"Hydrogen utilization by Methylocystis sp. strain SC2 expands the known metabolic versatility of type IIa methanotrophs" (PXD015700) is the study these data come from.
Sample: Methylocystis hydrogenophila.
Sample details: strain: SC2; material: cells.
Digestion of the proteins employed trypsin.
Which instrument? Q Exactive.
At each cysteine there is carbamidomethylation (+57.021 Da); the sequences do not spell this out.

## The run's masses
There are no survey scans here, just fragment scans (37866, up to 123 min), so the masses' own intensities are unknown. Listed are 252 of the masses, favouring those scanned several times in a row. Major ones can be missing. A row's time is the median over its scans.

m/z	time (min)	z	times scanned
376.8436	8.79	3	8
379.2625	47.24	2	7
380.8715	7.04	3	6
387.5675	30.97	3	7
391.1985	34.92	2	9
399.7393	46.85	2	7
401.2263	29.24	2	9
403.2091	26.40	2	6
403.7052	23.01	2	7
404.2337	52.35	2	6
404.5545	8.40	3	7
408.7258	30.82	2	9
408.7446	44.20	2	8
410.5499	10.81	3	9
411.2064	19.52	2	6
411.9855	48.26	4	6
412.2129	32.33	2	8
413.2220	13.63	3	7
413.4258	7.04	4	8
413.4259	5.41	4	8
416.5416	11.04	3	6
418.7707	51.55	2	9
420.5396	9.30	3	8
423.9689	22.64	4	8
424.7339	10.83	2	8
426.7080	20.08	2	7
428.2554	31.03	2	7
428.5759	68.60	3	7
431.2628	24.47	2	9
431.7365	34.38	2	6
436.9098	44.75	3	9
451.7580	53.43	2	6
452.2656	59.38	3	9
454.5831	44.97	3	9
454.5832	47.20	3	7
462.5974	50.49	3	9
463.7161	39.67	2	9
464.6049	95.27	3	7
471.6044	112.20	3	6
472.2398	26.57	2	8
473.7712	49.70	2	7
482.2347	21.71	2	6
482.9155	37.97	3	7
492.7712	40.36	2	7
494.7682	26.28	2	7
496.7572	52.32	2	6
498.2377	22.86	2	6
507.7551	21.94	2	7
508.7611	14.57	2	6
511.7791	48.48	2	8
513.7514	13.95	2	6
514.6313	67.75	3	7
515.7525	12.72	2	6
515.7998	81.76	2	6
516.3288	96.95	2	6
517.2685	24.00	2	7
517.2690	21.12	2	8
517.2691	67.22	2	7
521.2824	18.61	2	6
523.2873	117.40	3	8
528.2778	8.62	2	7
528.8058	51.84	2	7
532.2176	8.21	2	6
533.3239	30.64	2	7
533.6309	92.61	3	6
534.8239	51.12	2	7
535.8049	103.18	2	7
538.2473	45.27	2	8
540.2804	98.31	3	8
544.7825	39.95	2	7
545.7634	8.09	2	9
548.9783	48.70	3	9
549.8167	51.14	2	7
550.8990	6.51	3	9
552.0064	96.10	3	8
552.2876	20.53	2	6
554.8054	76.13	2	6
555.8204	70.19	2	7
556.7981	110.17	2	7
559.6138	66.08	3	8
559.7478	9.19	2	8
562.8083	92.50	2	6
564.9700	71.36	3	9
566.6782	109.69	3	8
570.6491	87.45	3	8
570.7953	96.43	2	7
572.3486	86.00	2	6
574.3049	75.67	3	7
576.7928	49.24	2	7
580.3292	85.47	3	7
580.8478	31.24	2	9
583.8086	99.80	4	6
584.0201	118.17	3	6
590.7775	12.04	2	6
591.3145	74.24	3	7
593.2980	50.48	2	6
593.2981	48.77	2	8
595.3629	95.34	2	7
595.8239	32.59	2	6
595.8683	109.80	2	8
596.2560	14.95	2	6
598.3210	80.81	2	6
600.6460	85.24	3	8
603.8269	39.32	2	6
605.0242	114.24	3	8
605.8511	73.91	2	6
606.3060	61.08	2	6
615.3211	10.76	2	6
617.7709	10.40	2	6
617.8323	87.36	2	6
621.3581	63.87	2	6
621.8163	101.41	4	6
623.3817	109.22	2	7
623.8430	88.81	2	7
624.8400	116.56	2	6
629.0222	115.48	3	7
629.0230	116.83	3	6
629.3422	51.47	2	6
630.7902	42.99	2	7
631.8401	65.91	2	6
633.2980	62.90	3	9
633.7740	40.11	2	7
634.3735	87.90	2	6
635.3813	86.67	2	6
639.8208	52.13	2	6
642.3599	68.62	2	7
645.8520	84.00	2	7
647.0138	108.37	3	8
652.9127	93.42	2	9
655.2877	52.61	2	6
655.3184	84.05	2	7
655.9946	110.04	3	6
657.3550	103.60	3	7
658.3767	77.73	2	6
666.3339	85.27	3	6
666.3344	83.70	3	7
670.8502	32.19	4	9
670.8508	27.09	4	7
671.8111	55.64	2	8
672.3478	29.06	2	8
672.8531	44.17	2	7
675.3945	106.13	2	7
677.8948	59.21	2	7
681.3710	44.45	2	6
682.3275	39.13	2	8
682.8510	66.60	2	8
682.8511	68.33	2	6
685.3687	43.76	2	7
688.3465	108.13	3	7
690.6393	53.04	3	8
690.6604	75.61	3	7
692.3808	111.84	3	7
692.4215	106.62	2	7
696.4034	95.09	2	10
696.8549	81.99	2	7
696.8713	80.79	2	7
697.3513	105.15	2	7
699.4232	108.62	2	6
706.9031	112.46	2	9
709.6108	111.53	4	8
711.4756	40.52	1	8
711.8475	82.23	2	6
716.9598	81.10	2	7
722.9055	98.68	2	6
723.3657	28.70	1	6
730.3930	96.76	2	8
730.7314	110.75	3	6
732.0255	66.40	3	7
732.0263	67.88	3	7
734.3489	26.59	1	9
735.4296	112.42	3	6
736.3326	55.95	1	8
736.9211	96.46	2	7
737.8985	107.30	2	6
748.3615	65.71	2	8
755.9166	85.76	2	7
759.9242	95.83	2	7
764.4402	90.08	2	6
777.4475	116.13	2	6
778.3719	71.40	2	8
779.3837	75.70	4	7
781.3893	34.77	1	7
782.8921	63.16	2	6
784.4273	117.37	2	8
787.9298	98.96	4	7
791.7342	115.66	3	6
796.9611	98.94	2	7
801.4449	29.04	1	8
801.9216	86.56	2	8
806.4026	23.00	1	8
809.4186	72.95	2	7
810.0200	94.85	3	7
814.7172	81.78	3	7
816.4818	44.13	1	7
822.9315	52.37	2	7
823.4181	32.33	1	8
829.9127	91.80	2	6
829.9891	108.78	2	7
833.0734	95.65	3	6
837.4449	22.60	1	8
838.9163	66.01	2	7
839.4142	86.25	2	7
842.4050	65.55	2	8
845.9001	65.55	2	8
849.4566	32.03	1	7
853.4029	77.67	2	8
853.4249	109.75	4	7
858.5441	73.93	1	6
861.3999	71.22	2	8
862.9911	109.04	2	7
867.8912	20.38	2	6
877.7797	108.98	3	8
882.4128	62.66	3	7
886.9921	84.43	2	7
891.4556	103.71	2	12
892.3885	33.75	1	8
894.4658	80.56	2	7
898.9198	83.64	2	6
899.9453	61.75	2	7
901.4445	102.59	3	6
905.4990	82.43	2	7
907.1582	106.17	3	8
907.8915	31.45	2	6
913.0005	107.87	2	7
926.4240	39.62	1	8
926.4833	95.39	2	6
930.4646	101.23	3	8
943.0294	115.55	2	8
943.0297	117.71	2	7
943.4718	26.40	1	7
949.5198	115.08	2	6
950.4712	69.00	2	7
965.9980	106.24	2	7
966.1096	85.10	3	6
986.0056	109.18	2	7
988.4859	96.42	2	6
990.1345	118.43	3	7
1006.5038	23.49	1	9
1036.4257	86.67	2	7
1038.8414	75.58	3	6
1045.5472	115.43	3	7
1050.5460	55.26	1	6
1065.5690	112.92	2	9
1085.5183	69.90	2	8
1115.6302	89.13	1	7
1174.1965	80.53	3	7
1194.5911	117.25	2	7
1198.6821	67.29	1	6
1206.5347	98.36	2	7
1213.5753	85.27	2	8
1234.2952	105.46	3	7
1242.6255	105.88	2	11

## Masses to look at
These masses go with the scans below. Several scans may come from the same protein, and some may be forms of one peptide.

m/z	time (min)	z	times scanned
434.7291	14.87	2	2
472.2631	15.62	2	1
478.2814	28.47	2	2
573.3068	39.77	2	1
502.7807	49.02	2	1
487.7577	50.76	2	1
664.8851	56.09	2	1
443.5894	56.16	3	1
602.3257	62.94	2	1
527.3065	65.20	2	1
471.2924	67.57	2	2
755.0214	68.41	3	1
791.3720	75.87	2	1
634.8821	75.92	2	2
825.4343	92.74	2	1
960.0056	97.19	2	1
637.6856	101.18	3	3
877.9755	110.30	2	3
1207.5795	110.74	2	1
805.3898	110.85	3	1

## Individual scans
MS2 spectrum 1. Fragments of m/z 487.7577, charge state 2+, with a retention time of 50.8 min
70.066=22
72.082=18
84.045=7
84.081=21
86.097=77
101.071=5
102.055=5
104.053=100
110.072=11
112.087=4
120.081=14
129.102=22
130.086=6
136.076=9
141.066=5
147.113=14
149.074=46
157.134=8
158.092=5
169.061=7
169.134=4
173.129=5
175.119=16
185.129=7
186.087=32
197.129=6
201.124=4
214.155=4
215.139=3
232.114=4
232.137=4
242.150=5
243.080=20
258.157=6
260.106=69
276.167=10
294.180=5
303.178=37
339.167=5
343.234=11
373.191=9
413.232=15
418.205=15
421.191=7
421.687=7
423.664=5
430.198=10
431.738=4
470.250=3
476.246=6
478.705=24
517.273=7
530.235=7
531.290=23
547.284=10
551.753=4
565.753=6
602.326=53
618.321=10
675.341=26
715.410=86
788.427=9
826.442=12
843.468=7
Peak annotations:
175.119,y1
232.137,y2
303.178,y3
418.205,y4
531.290,y5
602.326,y6
715.410,y7
843.468,y8
260.106,b2
373.191,b3
158.092,y1-NH3
826.442,y8-NH3
413.232,y8-H2O 2+
243.080,b2-NH3
232.114,a2
157.134,int. LA-CO
185.129,int. LA
214.155,int. QL-CO
242.150,int. QL
84.045,Q-NH3 immonium
86.097,L/I immonium
101.071,Q immonium
104.053,M immonium
112.087,R-NH3 immonium
Match: MQLALDAGR
Posterior probability: 99%
From: Blue-light-activated histidine kinase (F7D13_04585, A0ABX6EEZ4, Methylocystis rosea)

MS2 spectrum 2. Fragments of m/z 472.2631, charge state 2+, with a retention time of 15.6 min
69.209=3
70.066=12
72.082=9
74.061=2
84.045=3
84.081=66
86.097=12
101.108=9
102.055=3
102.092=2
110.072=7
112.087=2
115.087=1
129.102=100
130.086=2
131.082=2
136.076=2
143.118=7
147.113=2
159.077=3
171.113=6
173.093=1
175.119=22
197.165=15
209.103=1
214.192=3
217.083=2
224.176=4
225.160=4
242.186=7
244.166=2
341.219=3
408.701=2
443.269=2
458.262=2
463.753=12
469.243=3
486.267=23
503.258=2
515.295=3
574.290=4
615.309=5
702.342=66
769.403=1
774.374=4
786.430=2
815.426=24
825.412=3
Peak annotations:
175.119,y1
486.267,y4
615.309,y5
702.342,y6
815.426,y7
242.186,b2
458.262,b4
769.403,b7
469.243,y4-NH3
224.176,b2-H2O
225.160,b2-NH3
101.108,a1
214.192,a2
463.753,prec-NH3 2+
217.083,int. SE
70.066,P immonium
72.082,V immonium
84.045,E-H2O immonium
84.081,K-NH3 immonium
86.097,L/I immonium
102.055,E immonium
112.087,R-NH3 immonium
Match: KISEPVDR
Posterior probability: 99%
From: Peptide deformylase (def, A0A3G8M781, Methylocystis rosea)

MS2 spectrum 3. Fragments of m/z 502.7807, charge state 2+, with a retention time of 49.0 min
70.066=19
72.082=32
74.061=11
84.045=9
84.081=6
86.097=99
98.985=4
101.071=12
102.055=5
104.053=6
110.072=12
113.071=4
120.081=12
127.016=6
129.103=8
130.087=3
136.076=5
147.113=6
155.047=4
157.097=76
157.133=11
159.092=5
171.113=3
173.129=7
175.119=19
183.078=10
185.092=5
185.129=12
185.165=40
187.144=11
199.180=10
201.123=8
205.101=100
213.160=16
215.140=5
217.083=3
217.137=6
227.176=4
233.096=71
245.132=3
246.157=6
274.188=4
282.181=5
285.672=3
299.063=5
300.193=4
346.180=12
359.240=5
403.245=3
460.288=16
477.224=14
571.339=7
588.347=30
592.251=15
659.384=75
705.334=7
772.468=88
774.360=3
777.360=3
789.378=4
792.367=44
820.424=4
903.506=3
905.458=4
Peak annotations:
175.119,y1
246.157,y2
359.240,y3
460.288,y4
588.347,y5
659.384,y6
772.468,y7
903.506,y8
233.096,b2
346.180,b3
285.672,y5-H2O 2+
74.061,a1
205.101,a2
157.133,int. LA-CO
185.129,int. LA
187.144,int. TL-CO
215.140,int. TL
217.137,int. ML-CO
245.132,int. ML
84.045,Q-NH3 immonium
86.097,L/I immonium
101.071,Q immonium
104.053,M immonium
Match: TMLAQTLAR
Posterior probability: 99%
From: ATP-dependent Clp protease ATP-binding subunit ClpX (clpX, A0A3G8M7D3, Methylocystis rosea)

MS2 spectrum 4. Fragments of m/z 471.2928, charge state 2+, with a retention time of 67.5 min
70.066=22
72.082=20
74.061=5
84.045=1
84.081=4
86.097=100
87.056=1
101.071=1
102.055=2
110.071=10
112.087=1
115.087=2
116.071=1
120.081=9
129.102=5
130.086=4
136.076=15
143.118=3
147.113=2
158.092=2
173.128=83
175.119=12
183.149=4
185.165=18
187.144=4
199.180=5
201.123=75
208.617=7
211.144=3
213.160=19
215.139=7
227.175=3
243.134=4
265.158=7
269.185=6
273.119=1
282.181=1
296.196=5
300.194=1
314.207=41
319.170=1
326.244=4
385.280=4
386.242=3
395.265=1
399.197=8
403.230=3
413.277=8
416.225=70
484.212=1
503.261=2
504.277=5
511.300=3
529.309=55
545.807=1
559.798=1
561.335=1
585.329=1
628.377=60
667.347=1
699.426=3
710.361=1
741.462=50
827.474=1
Peak annotations:
175.119,y1
319.170,y3
416.225,y4
208.617,y4 2+
529.309,y5
265.158,y5 2+
628.377,y6
741.462,y7
201.123,b2
314.207,b3
413.277,b4
158.092,y1-NH3
399.197,y4-NH3
511.300,y5-H2O
296.196,b3-H2O
395.265,b4-H2O
173.128,a2
385.280,a4
183.149,int. LP-CO
185.165,int. LV-CO
199.180,int. LL-CO
211.144,int. LP
213.160,int. LV
227.175,int. LL
326.244,int. LLV
70.066,P immonium
72.082,V immonium
86.097,L/I immonium
112.087,R-NH3 immonium
Match: SLLVLPGSR
Posterior probability: 99%
From: Lipid-A-disaccharide synthase (lpxB, A0A3G8M4J7, Methylocystis rosea)

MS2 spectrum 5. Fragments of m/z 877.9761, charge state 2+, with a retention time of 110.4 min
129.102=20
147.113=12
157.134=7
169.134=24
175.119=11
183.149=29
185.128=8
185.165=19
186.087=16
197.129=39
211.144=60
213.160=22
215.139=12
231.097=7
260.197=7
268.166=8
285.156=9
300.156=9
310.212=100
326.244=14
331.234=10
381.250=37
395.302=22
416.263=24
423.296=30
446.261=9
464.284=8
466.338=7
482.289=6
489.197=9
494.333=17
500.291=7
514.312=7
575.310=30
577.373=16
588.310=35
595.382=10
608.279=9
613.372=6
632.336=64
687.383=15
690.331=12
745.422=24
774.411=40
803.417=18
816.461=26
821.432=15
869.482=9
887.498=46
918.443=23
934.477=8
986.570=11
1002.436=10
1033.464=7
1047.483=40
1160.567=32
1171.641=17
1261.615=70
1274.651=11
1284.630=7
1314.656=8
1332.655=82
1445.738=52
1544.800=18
Peak annotations:
147.113,y1
260.197,y2
331.234,y3
446.261,y4
690.331,y6
803.417,y7
918.443,y8
1047.483,y9
1160.567,y10
1261.615,y11
1332.655,y12
1445.738,y13
1544.800,y14
821.432,y15 2+
211.144,b2
310.212,b3
423.296,b4
494.333,b5
595.382,b6
129.102,y1-H2O
577.373,b6-H2O
183.149,a2
395.302,a4
466.338,a5
157.134,int. IA-CO
169.134,int. PV-CO
185.128,int. IA
185.165,int. VI-CO
197.129,int. PV
213.160,int. VI
215.139,int. TL
300.156,int. DAL
381.250,int. PVIA
Match: LPVIATLEDLDEDALK
Posterior probability: 99%
From: ATP-dependent Clp protease ATP-binding subunit ClpX (clpX, A0A3G8M7D3, Methylocystis rosea)

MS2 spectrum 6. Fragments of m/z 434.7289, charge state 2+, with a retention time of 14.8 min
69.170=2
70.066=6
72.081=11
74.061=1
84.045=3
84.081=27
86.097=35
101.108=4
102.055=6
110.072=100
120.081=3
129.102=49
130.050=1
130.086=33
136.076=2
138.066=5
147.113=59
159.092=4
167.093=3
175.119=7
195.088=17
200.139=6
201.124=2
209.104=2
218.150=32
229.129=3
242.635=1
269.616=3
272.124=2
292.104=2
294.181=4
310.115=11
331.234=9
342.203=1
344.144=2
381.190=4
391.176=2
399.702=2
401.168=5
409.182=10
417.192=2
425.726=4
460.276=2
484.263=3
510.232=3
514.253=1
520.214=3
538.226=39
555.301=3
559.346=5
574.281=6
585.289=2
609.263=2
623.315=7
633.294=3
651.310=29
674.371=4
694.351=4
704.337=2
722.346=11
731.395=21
Peak annotations:
147.113,y1
218.150,y2
331.234,y3
460.276,y4
559.346,y5
674.371,y6
731.395,y7
195.088,b2
310.115,b3
409.182,b4
538.226,b5
269.616,b5 2+
651.310,b6
722.346,b7
129.102,y1-H2O
130.086,y1-NH3
200.139,y2-H2O
201.124,y2-NH3
292.104,b3-H2O
391.176,b4-H2O
520.214,b5-H2O
633.294,b6-H2O
704.337,b7-H2O
167.093,a2
381.190,a4
510.232,a5
623.315,a6
694.351,a7
425.726,prec-H2O 2+
272.124,int. GDV
342.203,int. VEL
344.144,int. DVE
401.168,int. GDVE
72.081,V immonium
84.045,E-H2O immonium
84.081,K-NH3 immonium
86.097,L/I immonium
101.108,K immonium
102.055,E immonium
110.072,H immonium
Match: HGDVELAK
Posterior probability: 99%
From: ATP-dependent Clp protease ATP-binding subunit ClpX (clpX, A0A3G8M7D3, Methylocystis rosea)

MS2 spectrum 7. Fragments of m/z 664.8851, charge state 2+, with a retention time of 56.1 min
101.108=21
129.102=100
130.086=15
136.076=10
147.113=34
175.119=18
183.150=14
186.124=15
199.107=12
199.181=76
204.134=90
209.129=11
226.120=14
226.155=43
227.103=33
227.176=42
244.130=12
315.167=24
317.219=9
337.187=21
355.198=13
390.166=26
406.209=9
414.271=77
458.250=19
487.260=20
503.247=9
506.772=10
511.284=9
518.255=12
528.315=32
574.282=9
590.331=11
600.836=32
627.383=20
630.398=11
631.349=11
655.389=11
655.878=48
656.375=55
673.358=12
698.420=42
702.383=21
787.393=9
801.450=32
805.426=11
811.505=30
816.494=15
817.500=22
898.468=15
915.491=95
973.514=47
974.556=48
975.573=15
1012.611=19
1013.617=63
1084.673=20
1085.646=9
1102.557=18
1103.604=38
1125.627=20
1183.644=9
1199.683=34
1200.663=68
Peak annotations:
147.113,y1
204.134,y2
317.219,y3
414.271,y4
528.315,y5
627.383,y6
698.420,y7
811.505,y8
1103.604,y10
1200.663,y11
600.836,y11 2+
226.155,b2
355.198,b3
631.349,b5
702.383,b6
801.450,b7
915.491,b8
458.250,b8 2+
506.772,b9 2+
1125.627,b10
129.102,y1-H2O
130.086,y1-NH3
186.124,y2-H2O
511.284,y5-NH3
1183.644,y11-NH3
209.129,b2-NH3
337.187,b3-H2O
898.468,b8-NH3
101.108,a1
655.878,prec-H2O 2+
656.375,prec-NH3 2+
199.107,int. PE-CO
227.103,int. PE
390.166,int. PEY
503.247,int. PEYL
673.358,int. PEYLAV
136.076,Y immonium
Match: KPEYLAVNPLGK
Posterior probability: 90%
From: Glutathione S-transferase family protein (EHO51_03960, A0A3G8M3S2, Methylocystis rosea)
Likely co-fragmented peptide: LIEPASQALMQK [z=2] - b2 227.176, y3 406.209, y5 590.331, y7 805.426, y9 973.514, y10 1102.557

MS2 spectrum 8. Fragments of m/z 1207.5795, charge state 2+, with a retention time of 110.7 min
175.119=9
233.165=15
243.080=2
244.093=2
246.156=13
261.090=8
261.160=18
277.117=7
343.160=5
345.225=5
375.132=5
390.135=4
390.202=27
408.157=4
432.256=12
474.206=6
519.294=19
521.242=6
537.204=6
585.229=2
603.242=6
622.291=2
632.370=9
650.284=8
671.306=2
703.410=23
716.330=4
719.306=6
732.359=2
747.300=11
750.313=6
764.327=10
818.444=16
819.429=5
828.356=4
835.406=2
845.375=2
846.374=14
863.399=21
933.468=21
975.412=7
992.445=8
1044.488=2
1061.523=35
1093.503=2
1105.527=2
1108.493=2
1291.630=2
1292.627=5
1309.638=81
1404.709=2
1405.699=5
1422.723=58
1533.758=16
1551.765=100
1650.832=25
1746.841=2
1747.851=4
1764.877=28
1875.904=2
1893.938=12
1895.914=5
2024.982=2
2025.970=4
Peak annotations:
175.119,y1
246.156,y2
345.225,y3
432.256,y4
519.294,y5
632.370,y6
703.410,y7
818.444,y8
933.468,y9
1061.523,y10
1309.638,y12
1422.723,y13
1551.765,y14
1650.832,y15
1764.877,y16
261.160,b2
390.202,b3
521.242,b4
650.284,b5
764.327,b6
863.399,b7
992.445,b8
1105.527,b9
1044.488,y10-NH3
1291.630,y12-H2O
1404.709,y13-H2O
1405.699,y13-NH3
1533.758,y14-H2O
1747.851,y16-NH3
1875.904,y17-H2O
747.300,b6-NH3
846.374,b7-NH3
975.412,b8-NH3
233.165,a2
622.291,a5
835.406,a7
243.080,int. EM-H2O
244.093,int. EN
261.090,int. EM
277.117,int. FE
343.160,int. ENV
375.132,int. MEN
390.135,int. EME
408.157,int. FEM
537.204,int. FEME
Match: LFEMENVELTFQDDALSSVAR
Posterior probability: 99%
From: ATP-dependent Clp protease ATP-binding subunit ClpX (clpX, A0A3G8M7D3, Methylocystis rosea)

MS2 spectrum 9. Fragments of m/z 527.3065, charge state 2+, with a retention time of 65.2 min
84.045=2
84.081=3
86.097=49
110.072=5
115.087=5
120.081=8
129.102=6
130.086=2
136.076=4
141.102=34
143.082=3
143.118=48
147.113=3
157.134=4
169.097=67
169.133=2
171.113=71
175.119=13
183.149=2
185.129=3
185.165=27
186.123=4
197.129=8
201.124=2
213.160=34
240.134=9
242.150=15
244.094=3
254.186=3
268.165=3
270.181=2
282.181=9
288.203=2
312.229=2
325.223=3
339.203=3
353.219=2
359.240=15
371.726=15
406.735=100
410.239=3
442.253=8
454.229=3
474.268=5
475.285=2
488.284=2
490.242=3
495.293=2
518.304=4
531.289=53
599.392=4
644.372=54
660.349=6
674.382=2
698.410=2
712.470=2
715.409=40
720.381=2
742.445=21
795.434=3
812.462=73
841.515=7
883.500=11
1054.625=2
Peak annotations:
175.119,y1
288.203,y2
359.240,y3
474.268,y4
531.289,y5
644.372,y6
715.409,y7
812.462,y8
406.735,y8 2+
883.500,y9
442.253,y9 2+
171.113,b2
242.150,b3
339.203,b4
410.239,b5
795.434,y8-NH3
143.118,a2
518.304,prec-H2O 2+
141.102,int. AP-CO
157.134,int. LA-CO
169.097,int. AP
185.129,int. LA
240.134,int. APA
244.094,int. GDA
282.181,int. LAP
353.219,int. LAPA
454.229,int. PAIGD
86.097,L/I immonium
Match: GLAPAIGDALR
Posterior probability: 99%
From: Glutathione S-transferase family protein (EHO51_03960, A0A3G8M3S2, Methylocystis rosea)

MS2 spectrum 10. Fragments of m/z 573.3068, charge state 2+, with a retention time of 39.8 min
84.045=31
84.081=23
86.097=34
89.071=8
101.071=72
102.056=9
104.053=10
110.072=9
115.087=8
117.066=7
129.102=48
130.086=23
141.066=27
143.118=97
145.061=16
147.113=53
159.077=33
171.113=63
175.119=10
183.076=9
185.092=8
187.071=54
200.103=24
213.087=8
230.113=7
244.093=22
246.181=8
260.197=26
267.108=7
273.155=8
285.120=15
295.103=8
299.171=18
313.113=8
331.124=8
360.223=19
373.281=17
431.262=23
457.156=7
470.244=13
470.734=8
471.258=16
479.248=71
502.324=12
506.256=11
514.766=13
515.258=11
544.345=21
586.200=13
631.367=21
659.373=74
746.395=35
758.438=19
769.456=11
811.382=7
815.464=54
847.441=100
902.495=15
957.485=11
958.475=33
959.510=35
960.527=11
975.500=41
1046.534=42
Peak annotations:
147.113,y1
260.197,y2
373.281,y3
502.324,y4
631.367,y5
746.395,y6
847.441,y7
975.500,y8
1046.534,y9
171.113,b2
299.171,b3
129.102,y1-H2O
130.086,y1-NH3
957.485,y8-H2O
958.475,y8-NH3
479.248,y8-H2O 2+
514.766,y9-H2O 2+
515.258,y9-NH3 2+
143.118,a2
200.103,int. AQ
230.113,int. QT
84.045,E-H2O immonium
84.081,K-NH3 immonium
86.097,L/I immonium
101.071,Q immonium
102.056,E immonium
Match: VAQTDEELLK
Posterior probability: 99%
From: a variant or close relative of Glutathione S-transferase family protein (EHO51_03960, A0A3G8M3S2, Methylocystis rosea)
Likely co-fragmented peptide: ADGSGVDLANVK [z=2] - b2 187.071, b3 244.093, y2 246.181, b4 331.124, y3 360.223, y4 431.262, y5 544.345, y6 659.373, y7 758.438, y8 815.464, y9 902.495, y10 959.510

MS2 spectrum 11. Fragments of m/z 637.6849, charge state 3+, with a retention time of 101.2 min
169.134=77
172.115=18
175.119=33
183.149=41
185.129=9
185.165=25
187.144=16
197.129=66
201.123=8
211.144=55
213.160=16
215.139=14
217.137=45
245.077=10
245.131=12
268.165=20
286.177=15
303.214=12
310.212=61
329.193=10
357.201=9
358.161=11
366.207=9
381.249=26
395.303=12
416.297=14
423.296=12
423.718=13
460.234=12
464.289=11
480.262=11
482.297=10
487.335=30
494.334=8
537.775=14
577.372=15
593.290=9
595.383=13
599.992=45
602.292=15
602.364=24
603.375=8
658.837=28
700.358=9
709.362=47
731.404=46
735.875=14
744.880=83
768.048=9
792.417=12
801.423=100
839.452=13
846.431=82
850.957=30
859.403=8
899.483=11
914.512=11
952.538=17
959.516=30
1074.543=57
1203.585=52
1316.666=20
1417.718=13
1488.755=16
Relative to scan 5, the neutral mass is about 156.10 Da heavier. Recurring here: that scan's b2, b3, b4, b5 and b6. Moved by the same mass: that scan's y1 to 303.214 (y2 here), y2 to 416.297 (y3 here), y3 to 487.335 (y4 here), y4 to 602.364 (y5 here), y6 to 846.431 (y7 here).
Peak annotations:
175.119,y1
303.214,y2
416.297,y3
487.335,y4
602.364,y5
731.404,y6
366.207,y6 2+
846.431,y7
423.718,y7 2+
959.516,y8
480.262,y8 2+
1074.543,y9
537.775,y9 2+
1203.585,y10
602.292,y10 2+
1316.666,y11
658.837,y11 2+
1417.718,y12
709.362,y12 2+
1488.755,y13
744.880,y13 2+
801.423,y14 2+
850.957,y15 2+
899.483,y16 2+
599.992,y16 3+
211.144,b2
310.212,b3
423.296,b4
494.334,b5
595.383,b6
952.538,b9
357.201,y6-H2O 2+
593.290,y10-H2O 2+
700.358,y12-H2O 2+
735.875,y13-H2O 2+
792.417,y14-H2O 2+
577.372,b6-H2O
183.149,a2
395.303,a4
169.134,int. PV-CO
185.129,int. IA
185.165,int. VI-CO
187.144,int. TL-CO
197.129,int. PV
213.160,int. VI
215.139,int. TL
245.077,int. ED
268.165,int. IAT-H2O
286.177,int. IAT
358.161,int. LED
381.249,int. PVIA
482.297,int. PVIAT
Match: LPVIATLEDLDEDALKR
Posterior probability: 99%
From: ATP-dependent Clp protease ATP-binding subunit ClpX (clpX, A0A3G8M7D3, Methylocystis rosea)

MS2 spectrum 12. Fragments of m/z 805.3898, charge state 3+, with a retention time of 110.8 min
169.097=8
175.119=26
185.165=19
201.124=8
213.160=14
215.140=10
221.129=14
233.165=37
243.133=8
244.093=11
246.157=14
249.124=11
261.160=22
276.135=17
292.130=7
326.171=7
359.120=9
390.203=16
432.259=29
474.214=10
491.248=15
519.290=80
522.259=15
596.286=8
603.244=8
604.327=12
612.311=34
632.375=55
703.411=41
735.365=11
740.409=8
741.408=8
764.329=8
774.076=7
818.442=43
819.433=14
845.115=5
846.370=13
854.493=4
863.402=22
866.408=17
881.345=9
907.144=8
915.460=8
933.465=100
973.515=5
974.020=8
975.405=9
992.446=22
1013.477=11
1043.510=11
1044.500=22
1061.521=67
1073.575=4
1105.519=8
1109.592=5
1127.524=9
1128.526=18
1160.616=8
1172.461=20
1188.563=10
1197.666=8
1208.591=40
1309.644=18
Same neutral mass as scan 8, at another charge and at about the same time. Recurring here: scan 8's y4, y5, y6, y7, y8, y9, y10 and y12.
Peak annotations:
175.119,y1
246.157,y2
432.259,y4
519.290,y5
632.375,y6
703.411,y7
818.442,y8
933.465,y9
1061.521,y10
1208.591,y11
1309.644,y12
261.160,b2
390.203,b3
764.329,b6
863.402,b7
992.446,b8
1105.519,b9
915.460,y9-H2O
1043.510,y10-H2O
1044.500,y10-NH3
522.259,y10-H2O 2+
596.286,y11-NH3 2+
846.370,b7-NH3
975.405,b8-NH3
1188.563,b10-H2O
233.165,a2
201.124,int. LS
215.140,int. LT
221.129,int. TF-CO
243.133,int. EL
244.093,int. EN
249.124,int. TF
276.135,int. FQ
359.120,int. QDD
491.248,int. ELTF
Match: LFEMENVELTFQDDALSSVAR
Posterior probability: 99%
From: ATP-dependent Clp protease ATP-binding subunit ClpX (clpX, A0A3G8M7D3, Methylocystis rosea)

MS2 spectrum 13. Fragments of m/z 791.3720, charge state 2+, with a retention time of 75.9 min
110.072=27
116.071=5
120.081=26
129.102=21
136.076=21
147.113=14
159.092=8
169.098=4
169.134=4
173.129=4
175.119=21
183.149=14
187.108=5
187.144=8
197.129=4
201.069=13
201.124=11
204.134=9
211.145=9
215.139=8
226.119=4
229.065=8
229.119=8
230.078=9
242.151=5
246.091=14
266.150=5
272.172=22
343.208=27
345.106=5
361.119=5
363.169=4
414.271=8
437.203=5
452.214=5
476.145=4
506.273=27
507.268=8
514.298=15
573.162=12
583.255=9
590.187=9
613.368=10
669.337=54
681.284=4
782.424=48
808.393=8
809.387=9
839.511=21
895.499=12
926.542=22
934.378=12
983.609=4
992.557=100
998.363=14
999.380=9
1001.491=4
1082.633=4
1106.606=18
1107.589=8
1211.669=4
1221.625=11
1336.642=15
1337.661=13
Peak annotations:
175.119,y1
272.172,y2
343.208,y3
506.273,y4
669.337,y5
782.424,y6
895.499,y7
992.557,y8
1106.606,y9
1221.625,y10
1336.642,y11
246.091,b2
361.119,b3
476.145,b4
590.187,b5
229.065,b2-NH3
573.162,b5-NH3
169.098,int. AP
183.149,int. PI-CO
211.145,int. PI
230.078,int. ND
345.106,int. NDD
136.076,Y immonium
Match: MNDDNPILYYAPR
Posterior probability: 99%
From: Glutathione S-transferase family protein (EHO51_03960, A0A3G8M3S2, Methylocystis rosea)

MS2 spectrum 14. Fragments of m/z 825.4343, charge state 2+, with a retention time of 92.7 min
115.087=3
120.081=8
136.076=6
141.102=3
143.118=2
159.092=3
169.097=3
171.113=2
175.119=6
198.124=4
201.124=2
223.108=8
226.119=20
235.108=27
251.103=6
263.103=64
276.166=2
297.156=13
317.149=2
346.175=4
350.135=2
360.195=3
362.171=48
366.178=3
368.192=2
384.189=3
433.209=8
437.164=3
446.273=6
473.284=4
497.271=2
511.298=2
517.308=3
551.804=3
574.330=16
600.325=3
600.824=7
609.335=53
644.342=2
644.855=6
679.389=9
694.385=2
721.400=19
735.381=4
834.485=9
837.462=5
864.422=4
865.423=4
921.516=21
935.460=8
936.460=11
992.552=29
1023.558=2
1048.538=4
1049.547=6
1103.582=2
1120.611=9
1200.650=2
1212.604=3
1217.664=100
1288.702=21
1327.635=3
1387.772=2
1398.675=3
Peak annotations: no assignments
Match: not identified

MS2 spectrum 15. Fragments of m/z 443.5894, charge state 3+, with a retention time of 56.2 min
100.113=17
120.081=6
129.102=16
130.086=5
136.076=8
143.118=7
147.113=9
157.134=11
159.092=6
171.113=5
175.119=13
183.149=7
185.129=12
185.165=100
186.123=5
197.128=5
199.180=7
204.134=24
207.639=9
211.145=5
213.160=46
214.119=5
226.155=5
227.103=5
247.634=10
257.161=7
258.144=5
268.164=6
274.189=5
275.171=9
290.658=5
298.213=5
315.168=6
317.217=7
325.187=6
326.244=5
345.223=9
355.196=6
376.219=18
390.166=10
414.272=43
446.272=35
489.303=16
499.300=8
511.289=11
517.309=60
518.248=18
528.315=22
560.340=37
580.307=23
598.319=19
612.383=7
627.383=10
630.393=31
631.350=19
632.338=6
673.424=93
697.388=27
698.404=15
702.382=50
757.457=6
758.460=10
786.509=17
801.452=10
The same neutral mass as scan 7, at another charge and at about the same time. Shared peaks include that scan's b6, b7, y1, y2, y3, y4, y5 and y6.
Peak annotations:
147.113,y1
204.134,y2
317.217,y3
414.272,y4
207.639,y4 2+
528.315,y5
627.383,y6
226.155,b2
355.196,b3
631.350,b5
702.382,b6
801.452,b7
129.102,y1-H2O
130.086,y1-NH3
186.123,y2-H2O
511.289,y5-NH3
268.164,int. PLG
325.187,int. NPL
390.166,int. PEY
136.076,Y immonium
Match: KPEYLAVNPLGK
Posterior probability: 99%
From: Glutathione S-transferase family protein (EHO51_03960, A0A3G8M3S2, Methylocystis rosea)

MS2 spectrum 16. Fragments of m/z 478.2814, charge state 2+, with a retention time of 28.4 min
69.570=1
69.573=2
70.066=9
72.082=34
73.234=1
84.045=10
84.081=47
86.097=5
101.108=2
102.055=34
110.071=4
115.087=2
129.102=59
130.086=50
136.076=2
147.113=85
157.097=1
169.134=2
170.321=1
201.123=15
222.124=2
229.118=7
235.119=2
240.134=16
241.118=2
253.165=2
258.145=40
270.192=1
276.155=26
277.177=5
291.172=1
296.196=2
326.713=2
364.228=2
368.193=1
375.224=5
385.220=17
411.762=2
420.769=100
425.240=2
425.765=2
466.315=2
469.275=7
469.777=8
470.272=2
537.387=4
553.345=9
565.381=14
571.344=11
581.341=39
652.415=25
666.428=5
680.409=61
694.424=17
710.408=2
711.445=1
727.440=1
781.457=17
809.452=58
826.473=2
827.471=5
Peak annotations:
147.113,y1
276.155,y2
375.224,y3
571.344,y5
727.440,y6
364.228,y6 2+
420.769,y7 2+
229.118,b2
385.220,b3
581.341,b5
291.172,b5 2+
680.409,b6
809.452,b7
129.102,y1-H2O
130.086,y1-NH3
258.145,y2-H2O
411.762,y7-H2O 2+
368.193,b3-NH3
201.123,a2
553.345,a5
652.415,a6
781.457,a7
469.275,prec-H2O 2+
270.192,int. LR
296.196,int. PVV
425.240,int. PVVE
466.315,int. LRPV
70.066,P immonium
72.082,V immonium
84.045,E-H2O immonium
84.081,K-NH3 immonium
86.097,L/I immonium
101.108,K immonium
102.055,E immonium
469.777,prec-H2O 2+ isotope
Match: DLRPVVEK
Posterior probability: 99%
From: Large ribosomal subunit protein bL17 (rplQ, A0A3G8M6J4, Methylocystis rosea)

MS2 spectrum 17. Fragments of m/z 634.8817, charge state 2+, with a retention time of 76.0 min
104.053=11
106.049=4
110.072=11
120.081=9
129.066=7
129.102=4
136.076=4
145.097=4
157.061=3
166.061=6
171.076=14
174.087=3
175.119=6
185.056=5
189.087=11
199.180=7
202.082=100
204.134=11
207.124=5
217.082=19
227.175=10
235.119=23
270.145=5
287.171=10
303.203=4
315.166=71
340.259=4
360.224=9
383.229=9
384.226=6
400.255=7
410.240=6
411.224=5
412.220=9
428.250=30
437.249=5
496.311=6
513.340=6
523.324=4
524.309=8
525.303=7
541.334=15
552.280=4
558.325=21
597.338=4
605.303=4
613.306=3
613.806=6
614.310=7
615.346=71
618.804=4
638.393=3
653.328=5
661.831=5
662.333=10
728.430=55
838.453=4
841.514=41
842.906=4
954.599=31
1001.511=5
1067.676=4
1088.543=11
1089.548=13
Peak annotations:
204.134,y2
303.203,y3
360.224,y4
558.325,y6
615.346,y7
728.430,y8
841.514,y9
954.599,y10
1067.676,y11
202.082,b2
315.166,b3
428.250,b4
541.334,b5
129.102,y1-H2O
597.338,y7-H2O
185.056,b2-NH3
410.240,b4-H2O
411.224,b4-NH3
523.324,b5-H2O
524.309,b5-NH3
174.087,a2
287.171,a3
400.255,a4
513.340,a5
199.180,int. IL-CO
227.175,int. IL
340.259,int. ILL
412.220,int. PTGVG
Match: SNILLIGPTGVGK
Posterior probability: 99%
From: ATP-dependent Clp protease ATP-binding subunit ClpX (clpX, A0A3G8M7D3, Methylocystis rosea)

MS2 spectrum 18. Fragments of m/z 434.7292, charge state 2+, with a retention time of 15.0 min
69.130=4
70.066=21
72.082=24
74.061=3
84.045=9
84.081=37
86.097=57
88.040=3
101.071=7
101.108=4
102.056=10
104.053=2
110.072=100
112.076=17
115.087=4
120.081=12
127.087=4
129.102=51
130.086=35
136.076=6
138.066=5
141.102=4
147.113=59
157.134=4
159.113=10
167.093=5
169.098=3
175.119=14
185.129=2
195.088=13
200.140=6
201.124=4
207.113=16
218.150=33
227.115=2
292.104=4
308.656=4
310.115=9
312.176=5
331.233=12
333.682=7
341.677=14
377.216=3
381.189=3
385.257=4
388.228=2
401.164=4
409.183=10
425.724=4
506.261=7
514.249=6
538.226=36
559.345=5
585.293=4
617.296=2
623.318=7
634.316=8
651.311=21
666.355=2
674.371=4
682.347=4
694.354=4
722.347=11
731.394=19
Same precursor as scan 6 and at about the same time. Shared peaks include that scan's b6, b7, y1, y2, y3, y5, y6 and y7.
Peak annotations:
147.113,y1
218.150,y2
331.233,y3
559.345,y5
674.371,y6
731.394,y7
195.088,b2
310.115,b3
409.183,b4
538.226,b5
651.311,b6
722.347,b7
129.102,y1-H2O
130.086,y1-NH3
200.140,y2-H2O
201.124,y2-NH3
292.104,b3-H2O
167.093,a2
381.189,a4
623.318,a6
694.354,a7
425.724,prec-H2O 2+
157.134,int. LA-CO
185.129,int. LA
401.164,int. GDVE
72.082,V immonium
84.045,E-H2O immonium
84.081,K-NH3 immonium
86.097,L/I immonium
88.040,D immonium
101.108,K immonium
102.056,E immonium
110.072,H immonium
Match: HGDVELAK
Posterior probability: 99%
From: ATP-dependent Clp protease ATP-binding subunit ClpX (clpX, A0A3G8M7D3, Methylocystis rosea)

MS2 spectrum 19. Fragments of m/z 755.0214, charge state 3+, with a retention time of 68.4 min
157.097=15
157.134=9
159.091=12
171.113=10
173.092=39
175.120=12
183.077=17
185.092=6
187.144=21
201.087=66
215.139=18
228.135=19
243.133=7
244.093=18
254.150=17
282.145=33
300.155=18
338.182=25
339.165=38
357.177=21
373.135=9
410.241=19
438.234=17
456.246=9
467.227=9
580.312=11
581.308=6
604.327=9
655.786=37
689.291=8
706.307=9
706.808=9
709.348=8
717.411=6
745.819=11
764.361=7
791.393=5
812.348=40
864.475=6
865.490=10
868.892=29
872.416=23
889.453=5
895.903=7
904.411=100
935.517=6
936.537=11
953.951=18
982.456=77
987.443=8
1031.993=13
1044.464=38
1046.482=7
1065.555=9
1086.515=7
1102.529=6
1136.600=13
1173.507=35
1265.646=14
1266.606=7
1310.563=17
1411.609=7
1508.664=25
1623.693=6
Peak annotations:
175.120,y1
338.182,y2
467.227,y3
580.312,y4
709.348,y5
872.416,y6
987.443,y7
1044.464,y8
1173.507,y9
1310.563,y10
655.786,y10 2+
1411.609,y11
706.307,y11 2+
1508.664,y12
1623.693,y13
812.348,y13 2+
868.892,y14 2+
904.411,y15 2+
953.951,y16 2+
982.456,y17 2+
1031.993,y18 2+
201.087,b2
300.155,b3
357.177,b4
456.246,b5
895.903,y15-NH3 2+
183.077,b2-H2O
282.145,b3-H2O
339.165,b4-H2O
438.234,b5-H2O
173.092,a2
157.097,int. VG
171.113,int. AV
215.139,int. EI-CO
228.135,int. AVG
243.133,int. EI
706.808,y11 2+ isotope
Match: EAVGVALDPTHEGDYEIEYR
Posterior probability: 99%
From: Blue-light-activated histidine kinase (F7D13_04585, A0ABX6EEZ4, Methylocystis rosea)

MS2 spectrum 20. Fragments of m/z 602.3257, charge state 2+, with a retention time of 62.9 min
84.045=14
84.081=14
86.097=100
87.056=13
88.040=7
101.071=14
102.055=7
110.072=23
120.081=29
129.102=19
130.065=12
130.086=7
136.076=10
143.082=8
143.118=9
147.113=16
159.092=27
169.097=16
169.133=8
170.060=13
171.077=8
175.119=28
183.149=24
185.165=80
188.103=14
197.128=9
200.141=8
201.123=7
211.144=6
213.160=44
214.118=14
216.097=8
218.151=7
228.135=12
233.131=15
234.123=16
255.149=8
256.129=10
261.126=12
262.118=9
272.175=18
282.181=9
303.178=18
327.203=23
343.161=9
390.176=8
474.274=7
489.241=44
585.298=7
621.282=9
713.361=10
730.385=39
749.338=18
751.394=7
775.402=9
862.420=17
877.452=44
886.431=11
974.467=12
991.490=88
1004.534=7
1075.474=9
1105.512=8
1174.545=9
Peak annotations:
175.119,y1
303.178,y2
489.241,y4
730.385,y6
877.452,y7
991.490,y8
213.160,b2
327.203,b3
474.274,b4
713.361,y6-NH3
974.467,y8-NH3
585.298,b5-NH3
185.165,a2
200.141,int. LN-CO
228.135,int. LN
234.123,int. NF-CO
262.118,int. NF
390.176,int. NFQ
84.045,E-H2O immonium
86.097,L/I immonium
87.056,N immonium
101.071,Q immonium
102.055,E immonium
120.081,F immonium
Match: VLNFQLGEQR
Posterior probability: 99%
From: Glutathione S-transferase family protein (EHO51_03960, A0A3G8M3S2, Methylocystis rosea)

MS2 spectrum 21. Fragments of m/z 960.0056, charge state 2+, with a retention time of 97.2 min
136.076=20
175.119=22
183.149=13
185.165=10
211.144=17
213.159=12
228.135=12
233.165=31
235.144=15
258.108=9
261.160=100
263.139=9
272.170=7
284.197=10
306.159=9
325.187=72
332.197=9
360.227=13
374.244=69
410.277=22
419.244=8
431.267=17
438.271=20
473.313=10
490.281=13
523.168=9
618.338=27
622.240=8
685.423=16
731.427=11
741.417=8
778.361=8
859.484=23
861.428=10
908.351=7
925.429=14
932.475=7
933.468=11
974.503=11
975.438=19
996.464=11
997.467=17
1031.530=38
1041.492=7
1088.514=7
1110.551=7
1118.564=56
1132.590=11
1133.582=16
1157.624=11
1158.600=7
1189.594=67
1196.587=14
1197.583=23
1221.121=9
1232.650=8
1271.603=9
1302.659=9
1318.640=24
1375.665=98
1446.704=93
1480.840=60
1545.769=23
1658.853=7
Peak annotations:
175.119,y1
306.159,y2
419.244,y3
490.281,y4
618.338,y6
731.427,y7
859.484,y8
974.503,y9
1031.530,y10
1118.564,y11
1189.594,y12
1318.640,y13
1375.665,y14
1446.704,y15
1545.769,y16
1658.853,y17
261.160,b2
374.244,b3
473.313,b4
233.165,a2
185.165,int. LV-CO
213.159,int. LV
228.135,int. VAG
258.108,int. AGE
284.197,int. LVA
360.227,int. FLV
431.267,int. FLVA
Match: IFLVAGEASGDQLGAALMR
Posterior probability: 99%
From: Lipid-A-disaccharide synthase (lpxB, A0A3G8M4J7, Methylocystis rosea)

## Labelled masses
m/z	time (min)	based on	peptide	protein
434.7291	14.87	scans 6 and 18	HGDVELAK	clpX
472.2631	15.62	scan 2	KISEPVDR	def
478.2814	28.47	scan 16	DLRPVVEK	rplQ
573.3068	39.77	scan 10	VAQTDEELLK	a variant or close relative of Glutathione S-transferase family protein (A0A3G8M3S2)
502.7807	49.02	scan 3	TMLAQTLAR	clpX
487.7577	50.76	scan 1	MQLALDAGR	Blue-light-activated histidine kinase (A0ABX6EEZ4)
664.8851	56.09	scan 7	KPEYLAVNPLGK	Glutathione S-transferase family protein (A0A3G8M3S2)
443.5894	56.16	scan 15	KPEYLAVNPLGK	Glutathione S-transferase family protein (A0A3G8M3S2)
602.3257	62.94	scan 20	VLNFQLGEQR	Glutathione S-transferase family protein (A0A3G8M3S2)
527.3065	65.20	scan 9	GLAPAIGDALR	Glutathione S-transferase family protein (A0A3G8M3S2)
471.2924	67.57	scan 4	SLLVLPGSR	lpxB
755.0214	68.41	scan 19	EAVGVALDPTHEGDYEIEYR	Blue-light-activated histidine kinase (A0ABX6EEZ4)
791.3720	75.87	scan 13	MNDDNPILYYAPR	Glutathione S-transferase family protein (A0A3G8M3S2)
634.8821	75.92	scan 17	SNILLIGPTGVGK	clpX
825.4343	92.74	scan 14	unassigned	-
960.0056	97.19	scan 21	IFLVAGEASGDQLGAALMR	lpxB
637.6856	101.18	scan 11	LPVIATLEDLDEDALKR	clpX
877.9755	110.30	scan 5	LPVIATLEDLDEDALK	clpX
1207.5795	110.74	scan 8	LFEMENVELTFQDDALSSVAR	clpX
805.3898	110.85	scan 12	LFEMENVELTFQDDALSSVAR	clpX

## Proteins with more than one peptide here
- Scans 1 and 19: 2 peptides of Blue-light-activated histidine kinase (F7D13_04585, A0ABX6EEZ4, Methylocystis rosea). These scans cover residues 31-39 and 89-108 of its 355 residues.
- Scans 3, 5, 6, 8, 11, 12, 17 and 18: 6 peptides of ATP-dependent Clp protease ATP-binding subunit ClpX (clpX, A0A3G8M7D3, Methylocystis rosea). These scans cover residues 104-133, 305-321 and 337-357 of its 421 residues.
- Scans 4 and 21: 2 peptides of Lipid-A-disaccharide synthase (lpxB, A0A3G8M4J7, Methylocystis rosea). These scans cover residues 6-24 and 187-195 of its 380 residues.
- Scans 7, 9, 10, 13, 15 and 20: 5 peptides of Glutathione S-transferase family protein (EHO51_03960, A0A3G8M3S2, Methylocystis rosea) or of its close relatives.